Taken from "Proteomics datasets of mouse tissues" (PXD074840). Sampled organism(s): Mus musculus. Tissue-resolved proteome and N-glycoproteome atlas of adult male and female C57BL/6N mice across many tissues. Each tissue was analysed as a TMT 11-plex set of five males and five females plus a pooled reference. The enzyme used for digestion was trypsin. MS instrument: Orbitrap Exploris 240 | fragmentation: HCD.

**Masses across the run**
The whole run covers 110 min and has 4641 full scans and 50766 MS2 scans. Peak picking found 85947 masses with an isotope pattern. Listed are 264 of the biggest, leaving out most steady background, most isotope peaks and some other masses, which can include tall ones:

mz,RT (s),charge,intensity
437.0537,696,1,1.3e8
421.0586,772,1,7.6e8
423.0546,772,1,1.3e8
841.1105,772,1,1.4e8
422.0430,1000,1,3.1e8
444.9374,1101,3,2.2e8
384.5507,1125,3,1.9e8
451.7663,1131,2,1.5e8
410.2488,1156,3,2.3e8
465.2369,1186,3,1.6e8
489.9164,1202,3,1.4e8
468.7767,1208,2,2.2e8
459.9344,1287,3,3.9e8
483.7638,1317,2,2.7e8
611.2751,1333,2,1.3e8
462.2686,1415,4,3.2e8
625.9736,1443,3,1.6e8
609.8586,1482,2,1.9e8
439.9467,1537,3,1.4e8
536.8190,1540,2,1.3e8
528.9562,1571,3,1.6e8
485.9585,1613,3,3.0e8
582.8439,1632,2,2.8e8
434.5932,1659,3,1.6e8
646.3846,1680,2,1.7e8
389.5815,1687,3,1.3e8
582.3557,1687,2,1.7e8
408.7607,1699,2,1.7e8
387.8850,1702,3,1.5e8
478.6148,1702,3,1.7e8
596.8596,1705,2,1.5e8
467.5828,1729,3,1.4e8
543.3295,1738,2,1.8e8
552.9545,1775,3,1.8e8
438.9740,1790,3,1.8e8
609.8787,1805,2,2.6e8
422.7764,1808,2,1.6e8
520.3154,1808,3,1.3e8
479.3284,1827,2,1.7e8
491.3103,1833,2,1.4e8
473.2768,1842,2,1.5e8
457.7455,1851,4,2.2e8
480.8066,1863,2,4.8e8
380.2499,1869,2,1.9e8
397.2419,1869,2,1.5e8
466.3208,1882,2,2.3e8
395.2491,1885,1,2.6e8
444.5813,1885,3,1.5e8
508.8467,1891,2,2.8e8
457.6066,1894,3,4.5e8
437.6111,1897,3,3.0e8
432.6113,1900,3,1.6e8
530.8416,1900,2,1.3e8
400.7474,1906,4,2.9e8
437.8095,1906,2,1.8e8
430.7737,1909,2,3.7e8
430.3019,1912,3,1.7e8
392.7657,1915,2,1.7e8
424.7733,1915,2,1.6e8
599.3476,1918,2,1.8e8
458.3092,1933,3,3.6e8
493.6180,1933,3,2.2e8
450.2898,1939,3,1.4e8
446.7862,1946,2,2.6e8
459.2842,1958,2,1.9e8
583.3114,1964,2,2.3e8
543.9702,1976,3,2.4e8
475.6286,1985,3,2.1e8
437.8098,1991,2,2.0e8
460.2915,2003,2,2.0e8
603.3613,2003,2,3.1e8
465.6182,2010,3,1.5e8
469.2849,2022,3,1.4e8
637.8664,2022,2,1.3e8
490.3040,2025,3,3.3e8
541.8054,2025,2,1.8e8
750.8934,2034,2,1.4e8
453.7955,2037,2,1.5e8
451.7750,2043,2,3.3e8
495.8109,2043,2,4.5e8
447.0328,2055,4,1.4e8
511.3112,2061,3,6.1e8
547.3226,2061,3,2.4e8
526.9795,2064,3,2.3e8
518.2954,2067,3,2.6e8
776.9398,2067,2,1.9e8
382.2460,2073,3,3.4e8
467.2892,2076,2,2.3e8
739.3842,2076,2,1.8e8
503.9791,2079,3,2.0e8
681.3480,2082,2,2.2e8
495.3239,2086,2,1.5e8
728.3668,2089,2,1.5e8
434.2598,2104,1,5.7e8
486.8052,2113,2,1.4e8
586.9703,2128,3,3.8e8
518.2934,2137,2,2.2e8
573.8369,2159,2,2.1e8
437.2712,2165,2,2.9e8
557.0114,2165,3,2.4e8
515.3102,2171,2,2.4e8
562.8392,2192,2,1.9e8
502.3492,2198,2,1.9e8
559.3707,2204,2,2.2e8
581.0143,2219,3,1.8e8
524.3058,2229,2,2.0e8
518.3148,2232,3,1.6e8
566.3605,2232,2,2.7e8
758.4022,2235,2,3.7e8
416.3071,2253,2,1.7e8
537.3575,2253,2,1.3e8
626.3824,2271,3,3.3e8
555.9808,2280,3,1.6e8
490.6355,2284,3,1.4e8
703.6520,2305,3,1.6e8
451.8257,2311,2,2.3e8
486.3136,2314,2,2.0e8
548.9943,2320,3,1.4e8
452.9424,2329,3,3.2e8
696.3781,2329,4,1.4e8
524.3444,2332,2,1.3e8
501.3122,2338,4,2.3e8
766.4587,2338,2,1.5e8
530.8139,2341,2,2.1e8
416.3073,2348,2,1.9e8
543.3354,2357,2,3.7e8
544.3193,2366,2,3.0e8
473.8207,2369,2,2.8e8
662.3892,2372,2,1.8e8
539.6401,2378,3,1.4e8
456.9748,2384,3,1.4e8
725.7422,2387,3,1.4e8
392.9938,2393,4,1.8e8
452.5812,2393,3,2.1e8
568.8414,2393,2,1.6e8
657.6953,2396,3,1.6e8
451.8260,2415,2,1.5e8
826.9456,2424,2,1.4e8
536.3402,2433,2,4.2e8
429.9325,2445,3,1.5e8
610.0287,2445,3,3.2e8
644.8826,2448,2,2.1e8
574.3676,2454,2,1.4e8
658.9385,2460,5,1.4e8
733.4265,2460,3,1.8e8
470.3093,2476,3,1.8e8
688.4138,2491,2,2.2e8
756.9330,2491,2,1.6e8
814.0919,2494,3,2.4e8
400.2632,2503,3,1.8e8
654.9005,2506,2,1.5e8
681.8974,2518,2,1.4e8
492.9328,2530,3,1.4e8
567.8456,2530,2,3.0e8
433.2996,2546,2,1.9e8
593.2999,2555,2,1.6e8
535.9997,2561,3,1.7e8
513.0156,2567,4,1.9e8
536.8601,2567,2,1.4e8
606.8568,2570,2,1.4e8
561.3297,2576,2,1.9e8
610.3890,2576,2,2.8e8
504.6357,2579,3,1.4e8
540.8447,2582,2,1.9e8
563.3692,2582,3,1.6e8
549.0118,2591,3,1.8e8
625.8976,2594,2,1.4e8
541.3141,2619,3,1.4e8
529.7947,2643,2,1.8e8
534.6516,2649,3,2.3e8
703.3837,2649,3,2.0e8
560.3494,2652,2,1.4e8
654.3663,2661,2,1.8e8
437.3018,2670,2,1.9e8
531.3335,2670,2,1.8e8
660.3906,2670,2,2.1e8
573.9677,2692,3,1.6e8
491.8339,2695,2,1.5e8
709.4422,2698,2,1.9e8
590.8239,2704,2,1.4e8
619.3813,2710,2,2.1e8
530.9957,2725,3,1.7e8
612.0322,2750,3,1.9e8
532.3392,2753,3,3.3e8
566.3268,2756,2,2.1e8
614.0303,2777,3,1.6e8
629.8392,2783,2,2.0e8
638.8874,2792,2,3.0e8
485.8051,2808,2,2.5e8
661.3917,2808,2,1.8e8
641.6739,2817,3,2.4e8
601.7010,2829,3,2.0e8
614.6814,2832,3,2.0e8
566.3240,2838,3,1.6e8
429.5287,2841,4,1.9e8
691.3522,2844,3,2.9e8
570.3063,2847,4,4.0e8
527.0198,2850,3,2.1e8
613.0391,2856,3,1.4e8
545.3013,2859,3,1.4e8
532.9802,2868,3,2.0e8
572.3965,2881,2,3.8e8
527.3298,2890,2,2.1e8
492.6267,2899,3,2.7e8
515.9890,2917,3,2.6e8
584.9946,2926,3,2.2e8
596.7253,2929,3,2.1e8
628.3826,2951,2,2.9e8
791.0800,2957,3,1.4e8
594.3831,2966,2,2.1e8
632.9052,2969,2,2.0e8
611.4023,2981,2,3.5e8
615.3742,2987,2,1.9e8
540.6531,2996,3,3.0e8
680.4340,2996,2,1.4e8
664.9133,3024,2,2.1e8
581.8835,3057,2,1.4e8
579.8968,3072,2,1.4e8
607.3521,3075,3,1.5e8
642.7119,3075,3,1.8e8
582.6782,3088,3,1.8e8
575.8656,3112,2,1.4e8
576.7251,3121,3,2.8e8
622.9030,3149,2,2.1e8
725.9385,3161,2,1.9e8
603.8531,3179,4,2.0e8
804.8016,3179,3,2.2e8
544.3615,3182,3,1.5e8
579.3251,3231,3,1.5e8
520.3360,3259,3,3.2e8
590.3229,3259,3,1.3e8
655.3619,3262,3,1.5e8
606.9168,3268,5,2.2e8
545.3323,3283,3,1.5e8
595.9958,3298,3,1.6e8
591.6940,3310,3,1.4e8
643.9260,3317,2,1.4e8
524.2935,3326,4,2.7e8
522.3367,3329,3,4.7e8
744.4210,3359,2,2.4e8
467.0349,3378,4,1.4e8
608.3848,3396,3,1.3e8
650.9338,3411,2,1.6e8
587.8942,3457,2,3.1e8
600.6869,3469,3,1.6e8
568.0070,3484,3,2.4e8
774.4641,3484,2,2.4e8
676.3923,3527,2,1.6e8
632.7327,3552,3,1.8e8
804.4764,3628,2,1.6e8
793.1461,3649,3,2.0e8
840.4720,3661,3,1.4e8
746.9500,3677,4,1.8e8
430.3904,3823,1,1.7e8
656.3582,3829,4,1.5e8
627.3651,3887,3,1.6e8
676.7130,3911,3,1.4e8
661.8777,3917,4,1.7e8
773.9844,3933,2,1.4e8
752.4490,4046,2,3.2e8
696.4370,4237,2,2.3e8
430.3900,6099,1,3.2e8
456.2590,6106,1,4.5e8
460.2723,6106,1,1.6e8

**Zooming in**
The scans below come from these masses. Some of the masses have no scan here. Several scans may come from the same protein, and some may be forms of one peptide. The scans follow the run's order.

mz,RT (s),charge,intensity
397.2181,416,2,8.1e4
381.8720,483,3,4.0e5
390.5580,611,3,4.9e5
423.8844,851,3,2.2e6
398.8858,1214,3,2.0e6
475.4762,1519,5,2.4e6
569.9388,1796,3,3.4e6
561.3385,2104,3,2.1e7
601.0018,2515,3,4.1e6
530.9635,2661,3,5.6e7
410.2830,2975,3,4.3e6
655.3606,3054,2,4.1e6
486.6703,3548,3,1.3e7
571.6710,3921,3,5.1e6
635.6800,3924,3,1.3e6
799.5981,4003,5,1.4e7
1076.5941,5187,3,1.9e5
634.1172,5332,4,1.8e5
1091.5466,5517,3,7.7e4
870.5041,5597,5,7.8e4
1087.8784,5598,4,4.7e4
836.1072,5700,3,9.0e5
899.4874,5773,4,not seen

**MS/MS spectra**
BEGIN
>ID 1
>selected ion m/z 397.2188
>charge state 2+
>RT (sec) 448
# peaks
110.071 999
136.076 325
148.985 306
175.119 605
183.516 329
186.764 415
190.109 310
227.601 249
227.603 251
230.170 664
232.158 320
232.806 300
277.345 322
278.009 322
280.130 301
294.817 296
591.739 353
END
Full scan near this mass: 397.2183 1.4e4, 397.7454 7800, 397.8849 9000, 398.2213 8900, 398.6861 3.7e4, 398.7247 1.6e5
Possible sequences: no confident match

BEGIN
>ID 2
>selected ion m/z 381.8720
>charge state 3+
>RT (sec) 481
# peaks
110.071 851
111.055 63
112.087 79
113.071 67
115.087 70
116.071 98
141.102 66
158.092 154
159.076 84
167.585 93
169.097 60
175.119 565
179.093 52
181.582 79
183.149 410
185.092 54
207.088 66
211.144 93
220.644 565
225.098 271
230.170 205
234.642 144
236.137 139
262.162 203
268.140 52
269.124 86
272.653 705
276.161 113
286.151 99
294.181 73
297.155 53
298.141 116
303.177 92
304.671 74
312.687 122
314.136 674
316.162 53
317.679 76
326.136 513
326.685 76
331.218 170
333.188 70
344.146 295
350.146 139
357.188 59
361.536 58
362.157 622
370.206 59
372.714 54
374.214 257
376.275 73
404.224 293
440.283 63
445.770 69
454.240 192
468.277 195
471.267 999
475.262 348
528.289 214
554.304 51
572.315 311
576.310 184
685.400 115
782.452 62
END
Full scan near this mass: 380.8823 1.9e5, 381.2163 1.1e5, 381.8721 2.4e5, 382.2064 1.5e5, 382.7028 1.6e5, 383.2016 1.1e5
Possible sequences: unidentified

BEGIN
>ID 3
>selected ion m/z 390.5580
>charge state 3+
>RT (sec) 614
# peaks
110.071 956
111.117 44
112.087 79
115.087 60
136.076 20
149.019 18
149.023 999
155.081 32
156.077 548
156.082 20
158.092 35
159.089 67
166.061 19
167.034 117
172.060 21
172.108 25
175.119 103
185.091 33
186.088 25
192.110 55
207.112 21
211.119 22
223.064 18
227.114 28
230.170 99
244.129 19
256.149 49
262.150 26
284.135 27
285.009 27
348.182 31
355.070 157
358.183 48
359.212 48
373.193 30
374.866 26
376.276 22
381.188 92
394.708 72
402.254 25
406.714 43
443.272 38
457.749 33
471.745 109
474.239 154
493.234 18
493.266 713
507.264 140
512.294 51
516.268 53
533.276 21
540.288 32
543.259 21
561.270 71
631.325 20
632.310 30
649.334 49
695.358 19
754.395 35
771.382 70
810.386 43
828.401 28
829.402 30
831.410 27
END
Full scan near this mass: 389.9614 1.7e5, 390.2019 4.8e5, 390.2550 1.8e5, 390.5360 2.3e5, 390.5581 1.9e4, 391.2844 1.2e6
Possible sequences: no confident match

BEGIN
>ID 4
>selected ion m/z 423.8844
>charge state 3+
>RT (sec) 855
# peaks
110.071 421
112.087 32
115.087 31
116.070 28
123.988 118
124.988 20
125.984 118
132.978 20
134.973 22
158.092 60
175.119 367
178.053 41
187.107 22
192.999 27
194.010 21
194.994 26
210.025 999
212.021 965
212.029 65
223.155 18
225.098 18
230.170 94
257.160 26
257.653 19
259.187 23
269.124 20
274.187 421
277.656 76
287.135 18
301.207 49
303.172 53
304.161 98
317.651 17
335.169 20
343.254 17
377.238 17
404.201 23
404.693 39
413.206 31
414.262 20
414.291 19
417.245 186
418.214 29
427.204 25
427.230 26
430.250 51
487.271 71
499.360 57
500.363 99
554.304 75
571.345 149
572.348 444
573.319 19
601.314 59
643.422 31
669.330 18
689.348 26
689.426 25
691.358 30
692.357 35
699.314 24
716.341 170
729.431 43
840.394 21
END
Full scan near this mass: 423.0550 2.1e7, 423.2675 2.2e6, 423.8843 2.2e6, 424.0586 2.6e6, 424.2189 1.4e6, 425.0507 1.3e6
Possible sequences:
1. (+229.16)-AEGNDHIER (0.99)
Protein: BOS complex subunit NOMO1 (Nomo1, Q6GQT9)
Peak assignments:
175.12  y1
304.16  y2
417.25  y3
554.30  y4
277.66  y4(2+)
669.33  y5
335.17  y5(2+)
840.39  y7
301.21  b1
430.25  b2
487.27  b3
601.31  b4
716.34  b5
427.20  b6(2+)
158.09  y1-NH3
287.14  y2-NH3
699.31  b5-NH3
573.32  a4
110.07  immonium H
112.09  immonium R-NH3
230.17  tag ion

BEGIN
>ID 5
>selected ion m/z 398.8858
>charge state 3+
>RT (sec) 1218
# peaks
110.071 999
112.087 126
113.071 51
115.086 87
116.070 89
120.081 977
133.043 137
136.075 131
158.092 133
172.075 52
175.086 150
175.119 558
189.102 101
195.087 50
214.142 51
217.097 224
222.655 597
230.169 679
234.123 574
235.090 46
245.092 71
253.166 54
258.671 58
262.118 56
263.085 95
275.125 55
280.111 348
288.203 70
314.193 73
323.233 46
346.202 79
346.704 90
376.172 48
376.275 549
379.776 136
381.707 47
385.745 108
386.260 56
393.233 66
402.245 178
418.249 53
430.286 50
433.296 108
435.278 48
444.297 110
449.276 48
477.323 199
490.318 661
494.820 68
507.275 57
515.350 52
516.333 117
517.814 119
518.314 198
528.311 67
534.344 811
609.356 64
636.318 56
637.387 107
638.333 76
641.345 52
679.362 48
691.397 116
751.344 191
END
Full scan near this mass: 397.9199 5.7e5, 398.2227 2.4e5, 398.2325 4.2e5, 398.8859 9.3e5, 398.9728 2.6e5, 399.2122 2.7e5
Possible sequences:
1. (+229.16)-YNEDIRR (0.95)
Protein: Mitochondrial fission 1 protein (Fis1, Q9CQ92)
Peak assignments:
175.12  y1
222.66  y3(2+)
393.23  b1
507.28  b2
636.32  b3
751.34  b4
158.09  y1-NH3
314.19  y2-NH3
214.14  y3-NH3(2+)
112.09  immonium R-NH3
136.08  immonium Y
230.17  tag ion

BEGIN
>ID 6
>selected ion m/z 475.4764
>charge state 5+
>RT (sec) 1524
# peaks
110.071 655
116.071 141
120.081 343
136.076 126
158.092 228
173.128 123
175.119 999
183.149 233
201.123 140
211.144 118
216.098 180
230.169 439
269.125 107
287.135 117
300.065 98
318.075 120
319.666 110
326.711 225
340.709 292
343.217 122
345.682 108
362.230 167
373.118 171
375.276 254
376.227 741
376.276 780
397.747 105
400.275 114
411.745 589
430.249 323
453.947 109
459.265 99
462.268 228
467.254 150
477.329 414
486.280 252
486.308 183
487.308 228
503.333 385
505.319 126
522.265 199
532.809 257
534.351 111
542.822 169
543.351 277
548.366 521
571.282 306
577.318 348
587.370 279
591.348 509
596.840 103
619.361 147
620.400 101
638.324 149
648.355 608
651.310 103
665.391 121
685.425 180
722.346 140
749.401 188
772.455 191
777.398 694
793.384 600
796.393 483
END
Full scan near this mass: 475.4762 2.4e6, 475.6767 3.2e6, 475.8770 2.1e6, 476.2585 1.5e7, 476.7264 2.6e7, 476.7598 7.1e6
Possible sequences:
1. K(+229.16)GQHAAEIQPLAQSHATK(+229.16) (0.55)
2. (+229.16)-KGQHAAEIQPLAQSHATK(+229.16) (0.30)
Localization is not certain.
Protein: Myoglobin (Mb, P04247)
Peak assignments (top candidate):
376.28  y1
477.33  y2
548.37  y3
685.43  y4
343.22  y4(2+)
772.46  y5
486.28  y7(2+)
542.82  y8(2+)
591.35  y9(2+)
543.35  b3
340.71  b4(2+)
376.23  b5(2+)
411.75  b6(2+)
532.81  b8(2+)
596.84  b9(2+)
269.13  internal AQS-H2O
287.14  internal AQS
110.07  immonium H

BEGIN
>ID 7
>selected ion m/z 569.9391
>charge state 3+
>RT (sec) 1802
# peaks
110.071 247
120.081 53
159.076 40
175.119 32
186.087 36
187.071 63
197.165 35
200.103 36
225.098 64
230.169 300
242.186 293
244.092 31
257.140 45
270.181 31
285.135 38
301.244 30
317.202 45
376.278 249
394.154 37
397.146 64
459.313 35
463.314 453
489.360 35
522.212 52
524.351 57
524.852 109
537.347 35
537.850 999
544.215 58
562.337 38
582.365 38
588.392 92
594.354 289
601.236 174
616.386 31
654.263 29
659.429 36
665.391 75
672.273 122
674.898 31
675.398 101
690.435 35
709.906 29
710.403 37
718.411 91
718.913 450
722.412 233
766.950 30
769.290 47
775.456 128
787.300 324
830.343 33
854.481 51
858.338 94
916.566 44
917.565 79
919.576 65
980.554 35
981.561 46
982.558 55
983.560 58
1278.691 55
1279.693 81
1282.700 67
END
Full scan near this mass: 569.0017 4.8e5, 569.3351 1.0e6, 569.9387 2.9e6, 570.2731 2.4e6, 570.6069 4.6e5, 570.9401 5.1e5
Possible sequences:
1. HSGDFGADAQGAMSK(+229.16) (0.99)
Protein: Myoglobin (Mb, P04247)
Peak assignments:
376.28  y1
594.35  y3
665.39  y4
722.41  y5
225.10  b2
397.15  b4
544.22  b5
601.24  b6
672.27  b7
787.30  b8
394.15  b8(2+)
858.34  b9
522.21  b11(2+)
654.26  b7-H2O
769.29  b8-H2O
830.34  a9
244.09  internal GAD
110.07  immonium H
120.08  immonium F
230.17  tag ion

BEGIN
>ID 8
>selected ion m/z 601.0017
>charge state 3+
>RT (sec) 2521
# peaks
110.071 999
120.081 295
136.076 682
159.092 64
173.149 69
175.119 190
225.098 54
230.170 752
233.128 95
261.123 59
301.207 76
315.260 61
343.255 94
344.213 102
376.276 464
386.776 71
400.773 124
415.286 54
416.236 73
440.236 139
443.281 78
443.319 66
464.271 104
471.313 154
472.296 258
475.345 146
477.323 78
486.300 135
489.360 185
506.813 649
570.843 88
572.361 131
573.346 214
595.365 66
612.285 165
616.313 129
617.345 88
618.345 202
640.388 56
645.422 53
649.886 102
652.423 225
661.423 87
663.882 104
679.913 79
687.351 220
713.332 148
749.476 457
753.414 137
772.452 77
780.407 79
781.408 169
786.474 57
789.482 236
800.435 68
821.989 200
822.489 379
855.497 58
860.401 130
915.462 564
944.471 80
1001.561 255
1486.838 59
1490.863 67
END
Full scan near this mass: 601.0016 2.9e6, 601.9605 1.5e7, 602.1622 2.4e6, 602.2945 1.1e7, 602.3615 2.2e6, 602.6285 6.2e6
Possible sequences:
1. (+229.16)-ADEAALDHPYLK(+229.16) (0.99)
Protein: COMM domain-containing protein 3 (Commd3, Q63829)
Peak assignments:
376.28  y1
489.36  y2
652.42  y3
749.48  y4
1001.56  y6
301.21  b1
416.24  b2
616.31  b4
687.35  b5
800.44  b6
915.46  b7
110.07  immonium H
136.08  immonium Y
230.17  tag ion

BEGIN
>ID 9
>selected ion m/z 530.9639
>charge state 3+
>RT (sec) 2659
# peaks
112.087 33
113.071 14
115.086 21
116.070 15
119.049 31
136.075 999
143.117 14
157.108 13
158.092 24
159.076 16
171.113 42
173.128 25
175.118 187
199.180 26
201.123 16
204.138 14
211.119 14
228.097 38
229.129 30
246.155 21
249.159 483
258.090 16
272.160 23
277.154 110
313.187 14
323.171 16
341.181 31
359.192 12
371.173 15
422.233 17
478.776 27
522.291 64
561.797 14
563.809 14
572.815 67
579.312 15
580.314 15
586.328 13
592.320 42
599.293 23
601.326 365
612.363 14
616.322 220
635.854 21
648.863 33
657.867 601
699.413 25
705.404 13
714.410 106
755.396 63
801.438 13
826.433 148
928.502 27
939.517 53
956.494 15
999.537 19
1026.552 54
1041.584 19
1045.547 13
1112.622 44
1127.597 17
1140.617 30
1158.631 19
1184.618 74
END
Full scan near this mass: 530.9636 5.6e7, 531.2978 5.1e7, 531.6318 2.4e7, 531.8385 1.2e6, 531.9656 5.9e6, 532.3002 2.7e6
Possible sequences: unknown

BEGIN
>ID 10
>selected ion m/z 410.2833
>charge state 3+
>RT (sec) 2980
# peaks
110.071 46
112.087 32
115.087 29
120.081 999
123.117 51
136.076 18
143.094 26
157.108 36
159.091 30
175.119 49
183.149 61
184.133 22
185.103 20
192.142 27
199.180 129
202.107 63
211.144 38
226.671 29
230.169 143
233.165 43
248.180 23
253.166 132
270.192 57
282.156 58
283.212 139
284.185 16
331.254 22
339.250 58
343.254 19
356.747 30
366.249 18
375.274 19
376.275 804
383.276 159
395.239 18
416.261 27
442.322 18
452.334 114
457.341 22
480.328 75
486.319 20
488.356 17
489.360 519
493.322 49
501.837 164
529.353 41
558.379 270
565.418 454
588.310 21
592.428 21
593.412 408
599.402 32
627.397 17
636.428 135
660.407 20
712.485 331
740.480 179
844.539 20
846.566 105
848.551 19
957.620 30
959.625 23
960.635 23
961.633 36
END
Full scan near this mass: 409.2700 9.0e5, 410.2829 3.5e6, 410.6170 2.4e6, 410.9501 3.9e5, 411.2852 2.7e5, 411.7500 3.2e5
Possible sequences:
1. IIRPIFLK(+229.16) (0.50)
2. LLRPLFIK(+229.16) (0.50)
The sequence fits with Ile and with Leu.
Protein: Receptor expression-enhancing protein (Reep5, G3X8R0)
Peak assignments (top candidate):
376.28  y1
489.36  y2
636.43  y3
846.57  y5
501.84  y6(2+)
558.38  y7(2+)
383.28  b3
192.14  b3(2+)
480.33  b4
593.41  b5
740.48  b6
493.32  y6-NH3(2+)
366.25  b3-NH3
199.18  a2
452.33  a4
565.42  a5
712.49  a6
183.15  internal PI-CO
211.14  internal PI
270.19  internal IR
112.09  immonium R-NH3
120.08  immonium F
230.17  tag ion

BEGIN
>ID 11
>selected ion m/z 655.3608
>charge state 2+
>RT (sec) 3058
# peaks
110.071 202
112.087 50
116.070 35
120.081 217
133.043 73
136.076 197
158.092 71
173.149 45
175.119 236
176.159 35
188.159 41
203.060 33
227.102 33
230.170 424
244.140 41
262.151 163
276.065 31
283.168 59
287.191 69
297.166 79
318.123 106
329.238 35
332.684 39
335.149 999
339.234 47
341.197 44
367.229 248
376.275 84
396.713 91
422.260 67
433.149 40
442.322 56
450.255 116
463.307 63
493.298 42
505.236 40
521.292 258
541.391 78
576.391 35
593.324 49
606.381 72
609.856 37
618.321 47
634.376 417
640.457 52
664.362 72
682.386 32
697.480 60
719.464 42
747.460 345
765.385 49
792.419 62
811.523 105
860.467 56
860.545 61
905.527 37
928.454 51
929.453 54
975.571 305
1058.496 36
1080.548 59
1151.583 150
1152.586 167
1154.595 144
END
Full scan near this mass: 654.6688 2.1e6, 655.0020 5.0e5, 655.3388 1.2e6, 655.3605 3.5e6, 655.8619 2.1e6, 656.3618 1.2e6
Possible sequences:
1. (+229.16)-GYALLIDC(+57.02)R (0.99)
Protein: Galactokinase (Galk1, Q9R0N0)
Peak assignments:
175.12  y1
335.15  y2
860.47  y7
287.19  b1
450.26  b2
521.29  b3
634.38  b4
747.46  b5
860.55  b6
975.57  b7
158.09  y1-NH3
318.12  y2-NH3
433.15  y3-NH3
422.26  a2
493.30  a3
606.38  a4
719.46  a5
276.07  internal DC(+57.02)
112.09  immonium R-NH3
133.04  immonium C(cam)
136.08  immonium Y
230.17  tag ion

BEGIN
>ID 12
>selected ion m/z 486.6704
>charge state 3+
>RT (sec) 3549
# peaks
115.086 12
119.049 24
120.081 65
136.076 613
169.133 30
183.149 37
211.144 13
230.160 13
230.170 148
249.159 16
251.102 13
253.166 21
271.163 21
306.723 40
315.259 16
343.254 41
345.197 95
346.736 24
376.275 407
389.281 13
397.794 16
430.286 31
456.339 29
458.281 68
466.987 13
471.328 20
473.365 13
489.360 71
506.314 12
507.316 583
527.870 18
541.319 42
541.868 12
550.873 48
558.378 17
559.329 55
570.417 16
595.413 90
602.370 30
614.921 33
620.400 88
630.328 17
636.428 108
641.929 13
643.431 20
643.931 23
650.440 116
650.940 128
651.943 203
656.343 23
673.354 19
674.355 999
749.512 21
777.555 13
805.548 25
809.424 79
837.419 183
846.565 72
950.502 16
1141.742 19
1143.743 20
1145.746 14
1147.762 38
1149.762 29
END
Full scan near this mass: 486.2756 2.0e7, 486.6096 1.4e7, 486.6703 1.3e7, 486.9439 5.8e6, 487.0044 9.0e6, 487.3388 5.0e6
Possible sequences:
1. (+229.16)-IIRPIFLK(+229.16) (0.95)
Protein: Receptor expression-enhancing protein (Reep5, G3X8R0)
Peak assignments:
376.28  y1
489.36  y2
636.43  y3
749.51  y4
846.57  y5
558.38  y7(2+)
343.25  b1
456.34  b2
306.72  b3(2+)
541.87  b7(2+)
595.41  b3-NH3
346.74  b4-NH3(2+)
805.55  b5-NH3
315.26  a1
120.08  immonium F
230.17  tag ion

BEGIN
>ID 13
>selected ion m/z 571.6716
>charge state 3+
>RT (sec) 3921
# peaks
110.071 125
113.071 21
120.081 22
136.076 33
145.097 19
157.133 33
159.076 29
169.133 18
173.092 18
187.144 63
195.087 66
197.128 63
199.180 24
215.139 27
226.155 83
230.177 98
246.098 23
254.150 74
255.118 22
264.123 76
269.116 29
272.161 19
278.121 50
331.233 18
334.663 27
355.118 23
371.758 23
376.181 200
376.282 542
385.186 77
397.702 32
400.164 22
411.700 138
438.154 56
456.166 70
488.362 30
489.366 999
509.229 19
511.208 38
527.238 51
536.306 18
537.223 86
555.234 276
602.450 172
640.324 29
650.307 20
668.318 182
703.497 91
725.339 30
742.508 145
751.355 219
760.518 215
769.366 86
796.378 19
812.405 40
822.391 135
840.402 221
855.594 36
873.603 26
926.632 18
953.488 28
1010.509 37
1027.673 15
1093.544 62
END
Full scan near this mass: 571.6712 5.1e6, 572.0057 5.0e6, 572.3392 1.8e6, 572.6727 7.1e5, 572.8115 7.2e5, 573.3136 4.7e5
Possible sequences:
1. HGC(+57.02)TVLTALGTILK(+229.16) (0.99)
Protein: Myoglobin (Mb, P04247)
Peak assignments:
602.45  y3
703.50  y4
760.52  y5
873.60  y6
195.09  b2
355.12  b3
456.17  b4
555.23  b5
278.12  b5(2+)
668.32  b6
334.66  b6(2+)
769.37  b7
385.19  b7(2+)
840.40  b8
953.49  b9
1010.51  b10
742.51  y5-H2O
371.76  y5-H2O(2+)
855.59  y6-H2O
926.63  y7-H2O
1027.67  y8-H2O
438.15  b4-H2O
537.22  b5-H2O
269.12  b5-H2O(2+)
650.31  b6-H2O
751.36  b7-H2O
376.18  b7-H2O(2+)
822.39  b8-H2O
411.70  b8-H2O(2+)
1093.54  b11-H2O
527.24  a5
640.32  a6
812.41  a8
145.10  internal TA-CO
159.08  internal GT
173.09  internal TA
187.14  internal LT-CO
197.13  internal LT-H2O
215.14  internal LT
254.15  internal LGT-H2O
272.16  internal LGT
110.07  immonium H

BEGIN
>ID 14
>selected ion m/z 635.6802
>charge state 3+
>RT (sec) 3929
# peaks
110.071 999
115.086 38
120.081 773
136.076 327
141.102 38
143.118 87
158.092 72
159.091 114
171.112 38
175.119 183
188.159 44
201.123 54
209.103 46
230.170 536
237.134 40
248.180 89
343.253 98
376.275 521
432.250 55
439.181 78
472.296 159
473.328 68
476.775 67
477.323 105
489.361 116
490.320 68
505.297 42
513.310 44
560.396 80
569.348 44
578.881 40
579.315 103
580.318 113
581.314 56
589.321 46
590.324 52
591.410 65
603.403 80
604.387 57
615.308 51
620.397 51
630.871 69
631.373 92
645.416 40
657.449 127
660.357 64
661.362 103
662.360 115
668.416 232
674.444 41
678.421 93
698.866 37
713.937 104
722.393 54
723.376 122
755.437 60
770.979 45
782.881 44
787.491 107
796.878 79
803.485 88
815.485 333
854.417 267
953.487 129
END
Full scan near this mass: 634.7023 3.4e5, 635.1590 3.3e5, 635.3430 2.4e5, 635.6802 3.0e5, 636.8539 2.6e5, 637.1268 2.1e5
Possible sequences:
1. (+229.16)-IEPVFHVMGFSVTGR (0.99)
Protein: BOS complex subunit NOMO1 (Nomo1, Q6GQT9)
Peak assignments:
175.12  y1
723.38  y7
854.42  y8
953.49  y9
343.25  b1
472.30  b2
569.35  b3
668.42  b4
815.49  b5
476.78  b6(2+)
158.09  y1-NH3
787.49  a5
201.12  internal VT
237.13  internal HV
110.07  immonium H
120.08  immonium F
230.17  tag ion

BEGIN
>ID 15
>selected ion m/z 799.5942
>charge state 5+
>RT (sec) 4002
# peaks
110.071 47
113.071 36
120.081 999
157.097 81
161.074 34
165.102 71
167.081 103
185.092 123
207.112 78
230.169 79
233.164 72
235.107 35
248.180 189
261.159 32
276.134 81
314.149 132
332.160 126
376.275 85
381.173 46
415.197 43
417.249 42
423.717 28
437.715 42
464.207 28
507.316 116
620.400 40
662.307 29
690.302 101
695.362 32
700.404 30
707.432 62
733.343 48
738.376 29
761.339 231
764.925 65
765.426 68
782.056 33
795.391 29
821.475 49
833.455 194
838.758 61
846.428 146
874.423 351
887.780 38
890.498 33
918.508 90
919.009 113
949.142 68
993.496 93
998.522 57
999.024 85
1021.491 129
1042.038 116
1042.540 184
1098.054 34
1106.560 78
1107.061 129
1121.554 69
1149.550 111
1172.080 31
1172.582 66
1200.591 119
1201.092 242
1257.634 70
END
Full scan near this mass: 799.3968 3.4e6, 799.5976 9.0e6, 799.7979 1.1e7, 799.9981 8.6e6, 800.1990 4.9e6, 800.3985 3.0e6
Possible sequences:
1. (+229.16)-FRC(+57.02)PEALFQPSFLGMESC(+57.02)GIHETTFNSIMK(+229.16) selected as M+1 (0.35)
Protein: Actin, cytoplasmic 2 (Actg1, P63260) (or a close relative), if the peptide is right
Peak assignments:
376.28  y1
507.32  y2
620.40  y3
707.43  y4
821.48  y5
846.43  b12-H2O(2+)
314.15  internal PSF-H2O
332.16  internal PSF
110.07  immonium H
120.08  immonium F
230.17  tag ion

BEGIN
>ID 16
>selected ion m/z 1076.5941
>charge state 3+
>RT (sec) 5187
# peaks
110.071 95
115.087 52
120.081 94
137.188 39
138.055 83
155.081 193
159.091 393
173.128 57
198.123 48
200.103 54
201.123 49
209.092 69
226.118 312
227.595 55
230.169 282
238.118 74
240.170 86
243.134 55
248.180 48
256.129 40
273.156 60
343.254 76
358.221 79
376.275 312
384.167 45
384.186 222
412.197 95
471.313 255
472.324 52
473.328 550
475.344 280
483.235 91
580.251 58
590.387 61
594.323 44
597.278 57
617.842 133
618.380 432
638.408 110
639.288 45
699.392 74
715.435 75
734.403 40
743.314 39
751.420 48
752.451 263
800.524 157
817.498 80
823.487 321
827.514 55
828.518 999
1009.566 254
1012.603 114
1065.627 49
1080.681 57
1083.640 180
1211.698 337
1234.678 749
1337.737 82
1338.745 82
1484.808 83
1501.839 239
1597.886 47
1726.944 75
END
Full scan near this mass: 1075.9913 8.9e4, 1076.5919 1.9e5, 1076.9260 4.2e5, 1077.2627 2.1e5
Possible sequences:
1. (+229.16)-LQFPLPSAQWSLEPGIPQWANYVK(+229.16) (0.99)
Protein: Galactokinase (Galk1, Q9R0N0)
Peak assignments:
376.28  y1
475.34  y2
638.41  y3
752.45  y4
823.49  y5
1009.57  y6
1234.68  y8
617.84  y8(2+)
1501.84  y11
751.42  y11(2+)
343.25  b1
471.31  b2
618.38  b3
715.44  b4
828.52  b5
1012.60  b7
1083.64  b8
1211.70  b9
1484.81  b11
1597.89  b12
1726.94  b13
1065.63  b8-H2O
590.39  a3
800.52  a5
155.08  internal PG
173.13  internal SL-CO
198.12  internal PQ-CO
200.10  internal AQ
201.12  internal SL
226.12  internal PQ
238.12  internal PSA-H2O
243.13  internal LE
256.13  internal PSA
384.19  internal PSAQ
412.20  internal PQW
483.24  internal PQWA
594.32  internal PLPSAQ
597.28  internal PQWAN
120.08  immonium F
159.09  immonium W
230.17  tag ion

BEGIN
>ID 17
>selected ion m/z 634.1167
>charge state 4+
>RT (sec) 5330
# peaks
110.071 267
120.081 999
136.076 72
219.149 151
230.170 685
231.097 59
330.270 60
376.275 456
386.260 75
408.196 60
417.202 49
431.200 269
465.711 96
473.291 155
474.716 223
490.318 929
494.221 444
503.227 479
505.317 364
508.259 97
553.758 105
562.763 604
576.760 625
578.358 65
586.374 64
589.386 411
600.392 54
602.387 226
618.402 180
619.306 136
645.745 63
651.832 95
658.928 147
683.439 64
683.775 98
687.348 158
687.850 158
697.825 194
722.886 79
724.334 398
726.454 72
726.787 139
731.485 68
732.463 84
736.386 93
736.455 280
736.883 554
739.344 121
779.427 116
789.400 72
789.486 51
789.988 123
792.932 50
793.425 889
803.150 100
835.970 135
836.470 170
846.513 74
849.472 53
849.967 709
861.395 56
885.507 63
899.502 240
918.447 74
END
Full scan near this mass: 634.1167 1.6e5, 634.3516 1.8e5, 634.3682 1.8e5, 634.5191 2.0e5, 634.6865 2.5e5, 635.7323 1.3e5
Possible sequences:
1. (+229.16)-MLAEDELRDAVLLVFVNK(+229.16) (0.99)
Protein: ADP-ribosylation factor 2 (Arf2, Q8BSL7)
Peak assignments:
376.28  y1
490.32  y2
589.39  y3
736.46  y4
789.40  b5
918.45  b6
651.83  b9(2+)
687.35  b10(2+)
736.88  b11(2+)
793.43  b12(2+)
849.97  b13(2+)
899.50  b14(2+)
473.29  y2-NH3
120.08  immonium F
230.17  tag ion
687.85  b10(2+) isotope
Probable second peptide in the scan: (+229.16)-YDTDHSGFIETEELK(+229.16)NFLK(+229.16)DLLEK(+229.16)/6 at m/z 634.35, with y2 505.32, b2 508.26, y3 618.40, b4 724.33, y4 731.49, y5 846.51, b5 861.40

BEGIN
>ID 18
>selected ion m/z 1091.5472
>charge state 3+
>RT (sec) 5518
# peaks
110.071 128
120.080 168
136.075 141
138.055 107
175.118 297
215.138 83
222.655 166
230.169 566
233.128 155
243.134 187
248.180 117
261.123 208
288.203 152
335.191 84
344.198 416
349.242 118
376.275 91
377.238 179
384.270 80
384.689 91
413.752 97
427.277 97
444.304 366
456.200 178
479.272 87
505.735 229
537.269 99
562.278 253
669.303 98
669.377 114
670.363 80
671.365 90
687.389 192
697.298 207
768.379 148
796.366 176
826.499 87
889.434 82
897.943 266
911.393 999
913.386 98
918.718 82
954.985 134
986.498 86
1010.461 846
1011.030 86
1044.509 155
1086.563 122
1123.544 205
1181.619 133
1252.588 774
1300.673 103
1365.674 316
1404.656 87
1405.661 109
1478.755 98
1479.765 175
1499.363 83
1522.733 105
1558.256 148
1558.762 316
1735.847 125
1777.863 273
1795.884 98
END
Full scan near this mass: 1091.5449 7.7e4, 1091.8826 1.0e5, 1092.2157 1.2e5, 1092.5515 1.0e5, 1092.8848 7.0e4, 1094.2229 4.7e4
Possible sequences:
1. (+229.16)-FC(+57.02)C(+57.02)VDVLEILPYLSC(+57.02)LTASDQDRLR (0.99)
Protein: Mitochondrial antiviral-signaling protein (Mavs, Q8VCF0)
Peak assignments:
175.12  y1
288.20  y2
444.30  y3
222.66  y3(2+)
687.39  y5
344.20  y5(2+)
897.94  y15(2+)
1011.03  y17(2+)
1181.62  y20(2+)
377.24  b1
537.27  b2
697.30  b3
796.37  b4
911.39  b5
1010.46  b6
1123.54  b7
1252.59  b8
1365.67  b9
1478.76  b10
427.28  y3-NH3
669.38  y5-H2O
670.36  y5-NH3
335.19  y5-H2O(2+)
1044.51  y9-NH3
1404.66  y12-NH3
1777.86  y15-NH3
349.24  a1
669.30  a3
215.14  internal LT
233.13  internal PY-CO
243.13  internal LE
261.12  internal PY
120.08  immonium F
136.08  immonium Y
230.17  tag ion
1405.66  y12-NH3 isotope
1479.77  b10 isotope

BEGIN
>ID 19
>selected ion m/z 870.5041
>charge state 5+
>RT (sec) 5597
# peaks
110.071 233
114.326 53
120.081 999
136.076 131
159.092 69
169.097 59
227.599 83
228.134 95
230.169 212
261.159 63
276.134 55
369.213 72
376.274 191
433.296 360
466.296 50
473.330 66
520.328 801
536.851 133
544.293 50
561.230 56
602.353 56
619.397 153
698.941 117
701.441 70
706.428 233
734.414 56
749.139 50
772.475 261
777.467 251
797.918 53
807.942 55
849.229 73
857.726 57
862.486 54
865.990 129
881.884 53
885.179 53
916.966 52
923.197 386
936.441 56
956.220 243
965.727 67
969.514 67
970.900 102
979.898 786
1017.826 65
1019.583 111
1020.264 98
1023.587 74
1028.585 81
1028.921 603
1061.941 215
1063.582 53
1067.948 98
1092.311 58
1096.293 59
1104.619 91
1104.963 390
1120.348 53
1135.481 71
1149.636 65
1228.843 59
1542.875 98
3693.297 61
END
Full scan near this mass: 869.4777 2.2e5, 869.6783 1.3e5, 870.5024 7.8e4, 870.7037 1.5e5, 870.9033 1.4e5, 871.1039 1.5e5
Possible sequences:
1. (+229.16)-AGLMLK(+229.16)PQVFPLTVTNRPVMDVAFVQFLASVSGK(+229.16) (0.90)
Protein: BOS complex subunit NOMO1 (Nomo1, Q6GQT9)
Peak assignments:
376.27  y1
433.30  y2
520.33  y3
619.40  y4
706.43  y5
777.47  y6
602.35  b4
536.85  b6(2+)
698.94  b9(2+)
772.48  b10(2+)
923.20  b21(3+)
956.22  b22(3+)
979.90  b23(3+)
1542.88  b24(2+)
1028.92  b24(3+)
1061.94  b25(3+)
228.13  internal QV
261.16  internal FL
276.13  internal QF
120.08  immonium F
230.17  tag ion

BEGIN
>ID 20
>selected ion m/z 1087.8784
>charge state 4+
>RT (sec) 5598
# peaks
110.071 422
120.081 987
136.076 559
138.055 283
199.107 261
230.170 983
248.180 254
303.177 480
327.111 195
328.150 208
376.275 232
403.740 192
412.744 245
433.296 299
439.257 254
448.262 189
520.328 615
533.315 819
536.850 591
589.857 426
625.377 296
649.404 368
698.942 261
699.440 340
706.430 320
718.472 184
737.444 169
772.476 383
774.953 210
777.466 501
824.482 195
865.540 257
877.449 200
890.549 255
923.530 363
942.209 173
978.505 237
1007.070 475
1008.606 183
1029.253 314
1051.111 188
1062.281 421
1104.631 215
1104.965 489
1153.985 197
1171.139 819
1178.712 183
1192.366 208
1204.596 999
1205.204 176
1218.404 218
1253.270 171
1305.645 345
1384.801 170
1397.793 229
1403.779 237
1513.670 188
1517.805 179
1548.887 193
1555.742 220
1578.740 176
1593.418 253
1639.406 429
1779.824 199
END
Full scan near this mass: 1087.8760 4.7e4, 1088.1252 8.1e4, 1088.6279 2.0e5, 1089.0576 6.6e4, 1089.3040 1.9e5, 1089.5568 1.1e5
Same neutral mass as scan 19, in a different charge state and at about the same time. Recurring here: scan 19's b6(2+), b9(2+), b10(2+), y1, y2, y3, y5 and y6.
Possible sequences:
1. (+229.16)-AGLMLK(+229.16)PQVFPLTVTNRPVMDVAFVQFLASVSGK(+229.16) (0.90)
Protein: BOS complex subunit NOMO1 (Nomo1, Q6GQT9)
Peak assignments:
376.28  y1
433.30  y2
520.33  y3
706.43  y5
777.47  y6
890.55  y7
536.85  b6(2+)
649.40  b8(2+)
698.94  b9(2+)
772.48  b10(2+)
1104.63  b26(3+)
699.44  internal MLK(+229.16)P
120.08  immonium F
230.17  tag ion
1104.97  b26(3+) isotope

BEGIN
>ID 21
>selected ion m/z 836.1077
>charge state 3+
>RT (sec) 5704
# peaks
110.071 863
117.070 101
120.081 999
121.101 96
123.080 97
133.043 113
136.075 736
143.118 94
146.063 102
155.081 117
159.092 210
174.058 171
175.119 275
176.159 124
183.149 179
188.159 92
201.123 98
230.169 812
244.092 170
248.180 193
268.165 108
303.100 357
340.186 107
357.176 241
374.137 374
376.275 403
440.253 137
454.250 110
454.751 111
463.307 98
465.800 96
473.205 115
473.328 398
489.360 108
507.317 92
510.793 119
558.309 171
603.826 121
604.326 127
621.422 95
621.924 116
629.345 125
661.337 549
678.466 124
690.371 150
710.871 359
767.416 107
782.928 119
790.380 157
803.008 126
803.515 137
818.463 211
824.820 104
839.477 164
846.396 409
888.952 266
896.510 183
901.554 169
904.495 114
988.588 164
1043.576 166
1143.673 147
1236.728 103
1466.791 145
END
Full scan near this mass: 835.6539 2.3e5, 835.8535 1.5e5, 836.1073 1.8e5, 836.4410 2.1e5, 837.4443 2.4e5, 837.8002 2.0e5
Possible sequences:
1. (+42.01)-MEAVLNELVSVEDLK(+229.16)NFER (0.90)
Protein: Mitochondrial fission 1 protein (Fis1, Q9CQ92)
Peak assignments:
175.12  y1
782.93  y11(2+)
839.48  y12(2+)
174.06  b1
303.10  b2
374.14  b3
473.21  b4
146.06  a1
120.08  immonium F
230.17  tag ion

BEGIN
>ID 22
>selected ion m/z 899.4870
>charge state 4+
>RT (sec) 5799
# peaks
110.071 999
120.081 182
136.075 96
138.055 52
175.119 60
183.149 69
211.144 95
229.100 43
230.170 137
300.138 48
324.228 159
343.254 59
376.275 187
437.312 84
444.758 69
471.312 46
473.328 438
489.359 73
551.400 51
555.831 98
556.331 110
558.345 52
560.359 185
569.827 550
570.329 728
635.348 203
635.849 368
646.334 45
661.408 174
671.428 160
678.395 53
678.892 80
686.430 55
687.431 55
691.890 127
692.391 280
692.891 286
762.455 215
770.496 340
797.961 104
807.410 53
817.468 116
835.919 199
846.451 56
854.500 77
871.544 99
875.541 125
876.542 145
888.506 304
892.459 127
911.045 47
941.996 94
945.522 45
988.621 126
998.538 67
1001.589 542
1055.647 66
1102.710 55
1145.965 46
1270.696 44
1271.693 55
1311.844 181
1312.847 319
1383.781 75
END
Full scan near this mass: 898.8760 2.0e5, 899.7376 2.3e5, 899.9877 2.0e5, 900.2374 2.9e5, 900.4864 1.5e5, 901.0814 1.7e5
Possible sequences:
1. (+229.16)-VNLIGEHTDYNQGLVLPMALELVTVMVGSPR (0.90)
Protein: Galactokinase (Galk1, Q9R0N0)
Peak assignments:
175.12  y1
646.33  y6
846.45  y8
945.52  y9
807.41  b12(2+)
835.92  b13(2+)
892.46  b14(2+)
942.00  b15(2+)
998.54  b16(2+)
110.07  immonium H
136.08  immonium Y
230.17  tag ion

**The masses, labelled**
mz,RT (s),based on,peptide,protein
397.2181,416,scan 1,unlabelled,-
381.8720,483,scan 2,unlabelled,-
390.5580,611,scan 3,unlabelled,-
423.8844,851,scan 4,(+229.16)-AEGNDHIER,Nomo1
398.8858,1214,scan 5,(+229.16)-YNEDIRR,Fis1
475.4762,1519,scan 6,K(+229.16)GQHAAEIQPLAQSHATK(+229.16) (site uncertain),Mb
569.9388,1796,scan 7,HSGDFGADAQGAMSK(+229.16),Mb
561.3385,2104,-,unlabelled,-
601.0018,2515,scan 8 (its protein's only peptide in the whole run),(+229.16)-ADEAALDHPYLK(+229.16),Commd3 (rests on one peptide)
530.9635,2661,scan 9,unlabelled,-
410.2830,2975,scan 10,IIRPIFLK(+229.16) (I or L uncertain),Reep5
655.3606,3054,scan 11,(+229.16)-GYALLIDC(+57.02)R,Galk1
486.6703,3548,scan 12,(+229.16)-IIRPIFLK(+229.16),Reep5
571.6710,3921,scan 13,HGC(+57.02)TVLTALGTILK(+229.16),Mb
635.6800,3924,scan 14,(+229.16)-IEPVFHVMGFSVTGR,Nomo1
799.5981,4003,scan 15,(+229.16)-FRC(+57.02)PEALFQPSFLGMESC(+57.02)GIHETTFNSIMK(+229.16) selected as M+1 (only a guess),"Actg1 (or a close relative), if the peptide is right"
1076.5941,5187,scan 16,(+229.16)-LQFPLPSAQWSLEPGIPQWANYVK(+229.16),Galk1
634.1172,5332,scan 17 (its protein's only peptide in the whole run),(+229.16)-MLAEDELRDAVLLVFVNK(+229.16),Arf2 (rests on one peptide)
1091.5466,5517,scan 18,(+229.16)-FC(+57.02)C(+57.02)VDVLEILPYLSC(+57.02)LTASDQDRLR,Mavs
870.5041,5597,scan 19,(+229.16)-AGLMLK(+229.16)PQVFPLTVTNRPVMDVAFVQFLASVSGK(+229.16),Nomo1
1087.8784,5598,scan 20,(+229.16)-AGLMLK(+229.16)PQVFPLTVTNRPVMDVAFVQFLASVSGK(+229.16),Nomo1
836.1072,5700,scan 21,(+42.01)-MEAVLNELVSVEDLK(+229.16)NFER,Fis1
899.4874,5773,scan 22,(+229.16)-VNLIGEHTDYNQGLVLPMALELVTVMVGSPR,Galk1

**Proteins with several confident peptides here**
- Scans 4, 14, 19 and 20: 3 peptides of BOS complex subunit NOMO1 (Nomo1, Q6GQT9). These scans cover residues 312-326, 467-500 and 1012-1020 of its 1214 residues.
- Scans 5 and 21: 2 peptides of Mitochondrial fission 1 protein (Fis1, Q9CQ92). These scans cover residues 1-19 and 47-53 of its 152 residues.
- Scans 6, 7 and 13: 3 peptides of Myoglobin (Mb, P04247). These scans cover residues 65-78, 80-97 and 120-134 of its 154 residues.
- Scans 11, 16 and 22: 3 peptides of Galactokinase (Galk1, Q9R0N0). These scans cover residues 38-68, 88-111 and 196-204 of its 392 residues.